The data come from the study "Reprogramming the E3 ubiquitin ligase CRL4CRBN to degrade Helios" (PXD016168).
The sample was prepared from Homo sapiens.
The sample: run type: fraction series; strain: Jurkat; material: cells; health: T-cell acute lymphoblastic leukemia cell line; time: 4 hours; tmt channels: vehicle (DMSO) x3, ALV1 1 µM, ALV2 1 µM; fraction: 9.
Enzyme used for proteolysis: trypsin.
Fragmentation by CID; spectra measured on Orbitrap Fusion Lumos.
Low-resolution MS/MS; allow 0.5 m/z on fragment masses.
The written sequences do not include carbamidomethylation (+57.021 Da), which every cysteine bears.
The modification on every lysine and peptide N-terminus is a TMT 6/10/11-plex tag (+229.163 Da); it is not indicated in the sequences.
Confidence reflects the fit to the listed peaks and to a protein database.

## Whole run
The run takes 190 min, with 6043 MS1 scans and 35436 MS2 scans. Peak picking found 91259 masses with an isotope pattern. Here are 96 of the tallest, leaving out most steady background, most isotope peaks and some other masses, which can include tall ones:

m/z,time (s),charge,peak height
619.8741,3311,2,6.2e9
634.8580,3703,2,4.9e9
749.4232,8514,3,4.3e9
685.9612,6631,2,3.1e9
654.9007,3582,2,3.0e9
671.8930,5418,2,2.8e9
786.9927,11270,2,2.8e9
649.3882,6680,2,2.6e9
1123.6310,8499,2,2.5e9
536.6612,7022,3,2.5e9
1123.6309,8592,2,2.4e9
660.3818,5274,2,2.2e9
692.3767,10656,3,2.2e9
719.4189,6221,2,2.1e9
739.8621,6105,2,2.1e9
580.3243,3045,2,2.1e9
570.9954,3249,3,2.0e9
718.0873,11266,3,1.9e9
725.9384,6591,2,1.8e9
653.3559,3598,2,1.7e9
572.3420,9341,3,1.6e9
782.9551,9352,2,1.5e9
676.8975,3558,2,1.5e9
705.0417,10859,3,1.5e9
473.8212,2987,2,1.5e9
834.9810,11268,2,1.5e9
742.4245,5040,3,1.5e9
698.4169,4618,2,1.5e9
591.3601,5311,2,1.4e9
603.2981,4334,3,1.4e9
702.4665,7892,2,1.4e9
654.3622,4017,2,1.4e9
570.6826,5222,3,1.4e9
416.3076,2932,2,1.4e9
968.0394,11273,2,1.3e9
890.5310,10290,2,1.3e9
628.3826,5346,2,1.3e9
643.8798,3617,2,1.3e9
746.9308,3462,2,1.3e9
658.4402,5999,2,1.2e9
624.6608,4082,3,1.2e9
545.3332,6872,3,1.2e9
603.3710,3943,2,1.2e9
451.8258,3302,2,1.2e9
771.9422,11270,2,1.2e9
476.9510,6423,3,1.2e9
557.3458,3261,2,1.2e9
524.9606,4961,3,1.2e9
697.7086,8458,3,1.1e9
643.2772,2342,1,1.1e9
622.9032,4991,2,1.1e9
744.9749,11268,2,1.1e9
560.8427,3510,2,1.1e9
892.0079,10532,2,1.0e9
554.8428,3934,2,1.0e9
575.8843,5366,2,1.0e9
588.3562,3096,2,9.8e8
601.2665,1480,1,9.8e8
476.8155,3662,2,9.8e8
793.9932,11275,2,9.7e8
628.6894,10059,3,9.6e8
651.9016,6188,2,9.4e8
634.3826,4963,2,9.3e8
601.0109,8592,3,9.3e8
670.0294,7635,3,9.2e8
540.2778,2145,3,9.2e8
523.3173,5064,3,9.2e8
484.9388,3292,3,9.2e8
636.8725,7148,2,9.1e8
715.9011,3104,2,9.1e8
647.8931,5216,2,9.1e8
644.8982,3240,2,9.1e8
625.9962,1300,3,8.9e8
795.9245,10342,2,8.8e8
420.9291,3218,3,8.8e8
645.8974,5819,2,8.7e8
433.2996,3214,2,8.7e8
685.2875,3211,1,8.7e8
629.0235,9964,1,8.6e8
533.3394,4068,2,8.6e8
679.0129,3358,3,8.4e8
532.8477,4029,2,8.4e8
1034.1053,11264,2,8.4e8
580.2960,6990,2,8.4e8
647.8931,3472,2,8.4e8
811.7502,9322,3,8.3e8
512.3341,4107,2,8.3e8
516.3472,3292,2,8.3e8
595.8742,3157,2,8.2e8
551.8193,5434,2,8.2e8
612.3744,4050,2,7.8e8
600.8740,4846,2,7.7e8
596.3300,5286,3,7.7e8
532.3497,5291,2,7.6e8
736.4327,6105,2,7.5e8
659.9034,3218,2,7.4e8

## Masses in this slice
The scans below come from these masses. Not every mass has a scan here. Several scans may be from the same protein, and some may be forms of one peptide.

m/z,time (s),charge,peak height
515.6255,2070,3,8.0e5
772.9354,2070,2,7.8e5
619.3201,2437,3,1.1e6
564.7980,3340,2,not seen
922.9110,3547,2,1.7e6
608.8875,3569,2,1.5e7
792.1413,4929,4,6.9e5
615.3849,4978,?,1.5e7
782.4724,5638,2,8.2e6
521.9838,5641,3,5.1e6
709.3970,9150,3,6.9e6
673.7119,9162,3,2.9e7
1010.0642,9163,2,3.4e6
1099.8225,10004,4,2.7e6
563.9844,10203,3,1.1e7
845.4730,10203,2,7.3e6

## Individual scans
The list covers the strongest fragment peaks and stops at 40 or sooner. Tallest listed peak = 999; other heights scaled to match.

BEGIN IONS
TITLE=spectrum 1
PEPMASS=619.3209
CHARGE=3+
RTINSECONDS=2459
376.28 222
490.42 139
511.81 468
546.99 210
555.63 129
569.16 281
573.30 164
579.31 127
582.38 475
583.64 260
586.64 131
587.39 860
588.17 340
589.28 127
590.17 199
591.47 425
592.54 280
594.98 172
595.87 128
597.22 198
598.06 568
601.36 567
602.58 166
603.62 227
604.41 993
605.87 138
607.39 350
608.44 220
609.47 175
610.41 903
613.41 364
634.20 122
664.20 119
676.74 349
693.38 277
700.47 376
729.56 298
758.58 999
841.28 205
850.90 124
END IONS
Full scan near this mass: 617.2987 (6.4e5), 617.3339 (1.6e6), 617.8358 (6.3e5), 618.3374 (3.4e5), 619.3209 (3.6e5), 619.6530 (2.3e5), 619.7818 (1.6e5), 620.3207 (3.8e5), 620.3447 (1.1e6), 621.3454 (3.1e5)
Best match: unidentified

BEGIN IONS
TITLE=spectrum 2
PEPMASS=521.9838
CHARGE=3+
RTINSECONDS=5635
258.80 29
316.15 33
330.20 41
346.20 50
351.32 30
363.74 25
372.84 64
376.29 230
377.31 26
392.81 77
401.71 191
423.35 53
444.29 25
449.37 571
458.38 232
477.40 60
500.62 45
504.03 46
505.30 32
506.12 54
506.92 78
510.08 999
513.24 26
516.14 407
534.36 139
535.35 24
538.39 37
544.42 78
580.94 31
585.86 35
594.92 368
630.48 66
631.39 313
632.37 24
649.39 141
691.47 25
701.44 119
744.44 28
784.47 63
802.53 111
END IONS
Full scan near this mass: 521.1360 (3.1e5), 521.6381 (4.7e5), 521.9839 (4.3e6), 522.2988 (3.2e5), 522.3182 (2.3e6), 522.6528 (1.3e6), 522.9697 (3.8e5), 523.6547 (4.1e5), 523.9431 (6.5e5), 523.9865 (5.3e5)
Best match: TISVATLDGTK
Match confidence: high, 99%
Ions assigned: b5^2+ (351.32), y1 (376.29), y1 isotope (377.31), b6-H2O^2+ (392.81), b6^2+ (401.71), b2 (444.29), b7-H2O^2+ (449.37), b7^2+ (458.38), y2 (477.40), y3 (534.36), b9^2+ (544.42), b10^2+ (594.92), b4 (630.48), y4-H2O (631.39), y4 (649.39), b5 (701.44), y5-H2O (744.44), b6-H2O (784.47), b6 (802.53)

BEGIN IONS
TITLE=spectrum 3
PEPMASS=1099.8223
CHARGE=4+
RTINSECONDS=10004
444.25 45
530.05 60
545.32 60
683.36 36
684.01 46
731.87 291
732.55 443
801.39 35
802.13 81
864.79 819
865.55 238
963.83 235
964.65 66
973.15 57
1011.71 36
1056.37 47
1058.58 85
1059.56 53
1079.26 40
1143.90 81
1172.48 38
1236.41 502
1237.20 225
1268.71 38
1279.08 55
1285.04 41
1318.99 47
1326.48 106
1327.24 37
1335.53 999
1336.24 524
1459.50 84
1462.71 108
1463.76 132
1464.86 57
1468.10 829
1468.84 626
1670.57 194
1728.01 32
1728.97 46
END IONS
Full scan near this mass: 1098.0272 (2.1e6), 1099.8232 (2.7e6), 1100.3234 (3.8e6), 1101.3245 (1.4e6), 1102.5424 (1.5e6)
Best match: QPLEPGPVREPTAPESELEGQPTPPAPPPLPETWTPTAR
Match confidence: fairly high, 90%
Ions assigned: y4 (444.25), y9^2+ (530.05), y5 (545.32), y12^2+ (683.36), y13^2+ (731.87), b13^2+ (801.39), y16^2+ (864.79), y18^2+ (963.83), y20^2+ (1056.37), y9 (1058.58), y9 isotope (1059.56), b18^2+ (1079.26), b19^2+ (1143.90), b20^2+ (1172.48), b21^2+ (1236.41), y11 (1268.71), b23-H2O^2+ (1326.48), b23^2+ (1335.53), y13 (1462.71), b26^2+ (1468.10), y16 (1728.01)

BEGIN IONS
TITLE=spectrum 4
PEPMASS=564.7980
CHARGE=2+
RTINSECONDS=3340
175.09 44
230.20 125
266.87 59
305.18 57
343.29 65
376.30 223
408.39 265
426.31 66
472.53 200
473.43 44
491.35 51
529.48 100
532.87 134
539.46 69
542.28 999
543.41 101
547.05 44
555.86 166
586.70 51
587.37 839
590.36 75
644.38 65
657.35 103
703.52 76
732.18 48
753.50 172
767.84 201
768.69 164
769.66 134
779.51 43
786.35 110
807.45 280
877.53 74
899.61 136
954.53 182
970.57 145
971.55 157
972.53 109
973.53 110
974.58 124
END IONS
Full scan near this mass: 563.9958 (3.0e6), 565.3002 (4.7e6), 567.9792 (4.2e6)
Best match: LEDGYFR
Match confidence: fairly high, 90%
Ions assigned: y1 (175.09), y2-NH3 (305.18), b1 (343.29), b2 (472.53), b2 isotope (473.43), y4 (542.28), y4 isotope (543.41), precursor-H2O^2+ (555.86), b3 (587.37), b4 (644.38), y5 (657.35), a5 (779.51), y6 (786.35), b5 (807.45), b6 (954.53)

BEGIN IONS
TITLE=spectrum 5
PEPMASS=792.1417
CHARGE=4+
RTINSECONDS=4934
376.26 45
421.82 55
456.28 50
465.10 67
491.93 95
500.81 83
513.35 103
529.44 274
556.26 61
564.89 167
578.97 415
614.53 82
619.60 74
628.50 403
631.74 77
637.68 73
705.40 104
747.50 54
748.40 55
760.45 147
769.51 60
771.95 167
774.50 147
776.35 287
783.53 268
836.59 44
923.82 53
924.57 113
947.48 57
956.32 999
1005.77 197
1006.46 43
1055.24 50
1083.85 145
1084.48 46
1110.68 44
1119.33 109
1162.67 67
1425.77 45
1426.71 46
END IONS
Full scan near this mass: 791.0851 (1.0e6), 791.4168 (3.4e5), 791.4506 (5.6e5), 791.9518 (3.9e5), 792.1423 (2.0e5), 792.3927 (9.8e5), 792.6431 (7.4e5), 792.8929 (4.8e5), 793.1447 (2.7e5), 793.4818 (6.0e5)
Best match: MCLAHSAGVVPTSQSLADM[+15.9949]QDHAPAIGR
Match confidence: fairly high, 90%
Ions assigned: b5^2+ (421.82), b7-H2O^2+ (491.93), b7^2+ (500.81), y5 (513.35), b8^2+ (529.44), y10^2+ (556.26), b9^2+ (578.97), b10^2+ (628.50), y18^3+ (637.68), b4 (705.40), y8 (836.59), y18^2+ (956.32), y19^2+ (1005.77), y20^2+ (1055.24), y21^2+ (1083.85), y22^2+ (1119.33), y23^2+ (1162.67), a12 (1425.77)

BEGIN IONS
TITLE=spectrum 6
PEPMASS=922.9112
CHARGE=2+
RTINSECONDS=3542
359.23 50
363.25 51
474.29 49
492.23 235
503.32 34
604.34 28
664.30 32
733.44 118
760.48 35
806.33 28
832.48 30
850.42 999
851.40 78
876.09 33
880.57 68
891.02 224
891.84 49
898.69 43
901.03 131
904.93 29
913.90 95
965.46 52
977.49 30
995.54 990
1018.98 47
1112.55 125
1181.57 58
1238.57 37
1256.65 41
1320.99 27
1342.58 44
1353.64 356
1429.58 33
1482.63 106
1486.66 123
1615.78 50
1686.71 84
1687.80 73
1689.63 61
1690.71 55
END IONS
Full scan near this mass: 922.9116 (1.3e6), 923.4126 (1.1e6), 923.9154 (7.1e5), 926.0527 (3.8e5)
Best match: EGSTEFDWGDETSR
Match confidence: high, 99%
Ions assigned: b1 (359.23), y3 (363.25), y4 (492.23), b3 (503.32), b4 (604.34), y6 (664.30), b5 (733.44), y7-H2O (832.48), y7 (850.42), y7 isotope (851.40), b6 (880.57), precursor-H2O^2+ (913.90), y8 (965.46), b7-H2O (977.49), b7 (995.54), y9 (1112.55), b8 (1181.57), b9 (1238.57), y11 (1342.58), b10 (1353.64), y12 (1429.58), b11 (1482.63), y13 (1486.66)

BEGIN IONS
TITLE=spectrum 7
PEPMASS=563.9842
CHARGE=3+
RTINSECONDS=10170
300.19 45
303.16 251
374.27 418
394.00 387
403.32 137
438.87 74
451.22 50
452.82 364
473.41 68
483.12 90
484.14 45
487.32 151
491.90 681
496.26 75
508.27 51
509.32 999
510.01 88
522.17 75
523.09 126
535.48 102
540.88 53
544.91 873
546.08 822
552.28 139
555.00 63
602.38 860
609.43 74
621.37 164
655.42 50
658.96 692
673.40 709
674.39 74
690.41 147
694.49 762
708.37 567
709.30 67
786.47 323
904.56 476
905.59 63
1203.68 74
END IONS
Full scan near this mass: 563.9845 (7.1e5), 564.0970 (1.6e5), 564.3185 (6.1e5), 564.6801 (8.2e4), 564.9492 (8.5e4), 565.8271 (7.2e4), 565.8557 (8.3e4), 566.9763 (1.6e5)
Best match: DYLSPVLADLAQR
Match confidence: high, 99%
Ions assigned: y2 (303.16), y3 (374.27), y7^2+ (394.00), b5^2+ (403.32), b6^2+ (452.82), y9-H2O^2+ or y9-NH3^2+ (483.12), y4 (487.32), y9^2+ (491.90), b2 (508.27), b7^2+ (509.32), y10^2+ (535.48), b8^2+ (544.91), y5 (602.38), b3 (621.37), y6-H2O (655.42), b10^2+ (658.96), y6 or y12^2+ (673.40), b4-H2O (690.41), b11^2+ (694.49), b4 (708.37), b4 isotope (709.30), y7 (786.47), b6 (904.56), b6 isotope (905.59), b9 (1203.68)

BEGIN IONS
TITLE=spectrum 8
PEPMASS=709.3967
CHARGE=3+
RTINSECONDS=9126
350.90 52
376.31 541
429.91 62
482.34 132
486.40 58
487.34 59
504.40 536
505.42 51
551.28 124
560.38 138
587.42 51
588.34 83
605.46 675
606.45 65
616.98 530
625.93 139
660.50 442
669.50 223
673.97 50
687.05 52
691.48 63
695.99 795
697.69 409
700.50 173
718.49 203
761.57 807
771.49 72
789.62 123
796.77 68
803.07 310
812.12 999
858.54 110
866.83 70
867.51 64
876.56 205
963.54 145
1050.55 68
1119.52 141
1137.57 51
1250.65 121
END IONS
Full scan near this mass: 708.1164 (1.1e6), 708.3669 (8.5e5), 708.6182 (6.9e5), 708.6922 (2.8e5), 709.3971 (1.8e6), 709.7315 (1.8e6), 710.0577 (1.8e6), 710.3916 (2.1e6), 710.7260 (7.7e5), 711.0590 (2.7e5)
Best match: LQDYDVSSISALTQK
Match confidence: high, 99%
Ions assigned: y1 (376.31), b6^2+ (482.34), y2-NH3 (487.34), y2 (504.40), y2 isotope (505.42), b8-H2O^2+ (560.38), y3-H2O (587.42), y3-NH3 (588.34), y3 (605.46), y3 isotope (606.45), b9-H2O^2+ (616.98), b9^2+ (625.93), b10-H2O^2+ (660.50), b10^2+ (669.50), b11-H2O^2+ (695.99), y4-H2O (700.50), y4 (718.49), b12^2+ (761.57), y5 (789.62), b13-H2O^2+ (803.07), b13^2+ (812.12), y6-H2O (858.54), y6 (876.56), b6 (963.54), b7 (1050.55), b8-H2O (1119.52), b8 (1137.57), b9 (1250.65)

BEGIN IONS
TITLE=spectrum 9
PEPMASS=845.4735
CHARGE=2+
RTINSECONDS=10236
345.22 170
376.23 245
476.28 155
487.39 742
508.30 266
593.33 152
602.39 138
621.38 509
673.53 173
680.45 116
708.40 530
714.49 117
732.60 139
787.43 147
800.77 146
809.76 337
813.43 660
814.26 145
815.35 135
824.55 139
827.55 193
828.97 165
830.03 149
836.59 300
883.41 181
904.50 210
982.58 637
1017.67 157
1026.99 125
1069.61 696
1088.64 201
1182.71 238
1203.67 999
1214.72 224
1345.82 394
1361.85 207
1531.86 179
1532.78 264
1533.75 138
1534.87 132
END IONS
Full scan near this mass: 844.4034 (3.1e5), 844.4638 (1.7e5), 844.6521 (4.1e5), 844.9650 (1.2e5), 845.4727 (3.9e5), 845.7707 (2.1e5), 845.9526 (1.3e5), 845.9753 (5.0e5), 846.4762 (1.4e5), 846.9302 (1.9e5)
The same neutral mass as scan 7, in a different charge state. The peaks in common include scan 7's b2, b3, b4, b6, b9, y4 and y5.
Best match: DYLSPVLADLAQR
Match confidence: high, 99%
Ions assigned: b1 (345.22), y4 (487.39), b2 (508.30), a3 (593.33), y5 (602.39), b3 (621.38), y6 or y12^2+ (673.53), a4 (680.45), b4 (708.40), b5-H2O (787.43), precursor-H2O^2+ (836.59), b6 (904.50), y9 (982.58), b7 (1017.67), y10 (1069.61), b8 (1088.64), y11 (1182.71), b9 (1203.67), y12 (1345.82)

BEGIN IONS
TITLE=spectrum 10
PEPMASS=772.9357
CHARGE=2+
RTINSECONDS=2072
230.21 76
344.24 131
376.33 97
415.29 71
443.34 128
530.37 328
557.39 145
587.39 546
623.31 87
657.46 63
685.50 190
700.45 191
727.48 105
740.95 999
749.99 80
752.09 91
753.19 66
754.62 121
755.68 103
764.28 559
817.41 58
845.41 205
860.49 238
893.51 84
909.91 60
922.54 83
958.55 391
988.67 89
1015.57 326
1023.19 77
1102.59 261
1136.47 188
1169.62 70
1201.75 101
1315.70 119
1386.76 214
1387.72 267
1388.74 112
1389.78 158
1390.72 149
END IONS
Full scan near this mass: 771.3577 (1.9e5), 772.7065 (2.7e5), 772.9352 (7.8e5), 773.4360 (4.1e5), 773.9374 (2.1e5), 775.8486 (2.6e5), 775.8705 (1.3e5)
Best match: NVNQCLGPGK
Match confidence: high, 99%
Ions assigned: b1 (344.24), y1 (376.33), b2 (443.34), y3 (530.37), b3 (557.39), y4 (587.39), a4 (657.46), b4 (685.50), y5 (700.45), precursor-H2O^2+ (764.28), a5 (817.41), b5 (845.41), y6 (860.49), b6 (958.55), y7 (988.67), b7 (1015.57), y8 (1102.59), b9 (1169.62), y9 (1201.75)

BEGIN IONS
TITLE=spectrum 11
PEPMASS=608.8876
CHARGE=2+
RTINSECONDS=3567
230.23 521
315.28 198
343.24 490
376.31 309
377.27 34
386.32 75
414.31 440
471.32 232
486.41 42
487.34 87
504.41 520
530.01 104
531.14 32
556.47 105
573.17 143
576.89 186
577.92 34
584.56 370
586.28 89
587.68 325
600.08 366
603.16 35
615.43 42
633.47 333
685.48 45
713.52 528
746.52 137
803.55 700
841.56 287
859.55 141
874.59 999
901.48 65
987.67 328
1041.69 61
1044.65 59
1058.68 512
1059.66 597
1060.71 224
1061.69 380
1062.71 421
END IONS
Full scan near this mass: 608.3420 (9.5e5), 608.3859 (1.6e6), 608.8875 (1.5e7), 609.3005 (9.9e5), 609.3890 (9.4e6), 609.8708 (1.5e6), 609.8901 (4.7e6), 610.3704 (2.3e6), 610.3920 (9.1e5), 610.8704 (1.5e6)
Best match: LAGLEQK
Match confidence: fairly high, 90%
Ions assigned: a1 (315.28), b1 (343.24), y1 (376.31), y1 isotope (377.27), a2 (386.32), b2 (414.31), b3 (471.32), y2-H2O (486.41), y2-NH3 (487.34), y2 (504.41), a4 (556.47), b4 (584.56), precursor-H2O^2+ (600.08), y3-H2O (615.43), y3 (633.47), a5 (685.48), b5 (713.52), y4 (746.52), y5 (803.55), b6 (841.56), y6 (874.59)

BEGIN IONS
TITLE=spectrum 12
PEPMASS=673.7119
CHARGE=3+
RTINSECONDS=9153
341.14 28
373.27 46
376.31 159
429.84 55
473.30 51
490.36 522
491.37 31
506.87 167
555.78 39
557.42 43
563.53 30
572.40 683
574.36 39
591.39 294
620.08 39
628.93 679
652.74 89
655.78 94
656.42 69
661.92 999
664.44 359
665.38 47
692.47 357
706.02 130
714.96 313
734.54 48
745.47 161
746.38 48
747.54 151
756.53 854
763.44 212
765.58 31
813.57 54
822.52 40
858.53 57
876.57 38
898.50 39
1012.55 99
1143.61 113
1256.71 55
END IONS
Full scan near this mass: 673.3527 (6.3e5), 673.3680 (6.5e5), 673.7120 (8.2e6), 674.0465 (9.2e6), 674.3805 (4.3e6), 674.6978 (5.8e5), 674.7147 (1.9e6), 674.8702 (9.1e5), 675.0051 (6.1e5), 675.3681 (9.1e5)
Best match: TLIDPENMLATTNK
Match confidence: high, 99%
Ions assigned: y1 (376.31), y2-NH3 (473.30), y2 (490.36), y2 isotope (491.37), b7^2+ (506.87), b3 (557.42), b8-H2O^2+ (563.53), b8^2+ (572.40), y3-NH3 (574.36), y3 (591.39), b9-H2O^2+ (620.08), b9^2+ (628.93), b10-H2O^2+ or b10-NH3^2+ (655.78), b10^2+ (664.44), y4 (692.47), b11-H2O^2+ (706.02), b11^2+ (714.96), y5-H2O (745.47), y5-H2O isotope (746.38), b12-H2O^2+ (756.53), y5 (763.44), b12^2+ (765.58), b13-H2O^2+ (813.57), b13^2+ (822.52), y6-H2O (858.53), y6 (876.57), b6 (898.50), b7 (1012.55), b8 (1143.61), b9 (1256.71)

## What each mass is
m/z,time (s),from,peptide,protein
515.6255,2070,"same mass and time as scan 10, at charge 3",NVNQCLGPGK,VLDLR
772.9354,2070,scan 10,NVNQCLGPGK,VLDLR
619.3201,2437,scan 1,unlabelled,-
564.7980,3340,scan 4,LEDGYFR,MGAT4A
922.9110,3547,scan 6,EGSTEFDWGDETSR,CIC
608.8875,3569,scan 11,LAGLEQK,-
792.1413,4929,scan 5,MCLAHSAGVVPTSQSLADM[+15.9949]QDHAPAIGR,ECPAS
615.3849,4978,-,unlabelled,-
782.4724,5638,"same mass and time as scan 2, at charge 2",TISVATLDGTK,VLDLR
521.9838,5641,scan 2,TISVATLDGTK,VLDLR
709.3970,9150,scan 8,LQDYDVSSISALTQK,MARF1
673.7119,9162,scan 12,TLIDPENMLATTNK,PPP4R3B
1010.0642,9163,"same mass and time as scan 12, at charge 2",TLIDPENMLATTNK,PPP4R3B
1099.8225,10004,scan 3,QPLEPGPVREPTAPESELEGQPTPPAPPPLPETWTPTAR,CIC
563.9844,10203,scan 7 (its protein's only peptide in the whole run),DYLSPVLADLAQR,GFM2 (rests on one peptide)
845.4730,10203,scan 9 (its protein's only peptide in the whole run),DYLSPVLADLAQR,GFM2 (rests on one peptide)

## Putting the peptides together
- Scans 2 and 10: 2 peptides of Very low-density lipoprotein receptor (VLDLR, P98155). These scans cover residues 314-323 and 536-546 of its 873 residues.
- Scans 3 and 6: 2 peptides of Protein capicua homolog (CIC, Q96RK0). These scans cover residues 553-566 and 2115-2153 of its 2517 residues.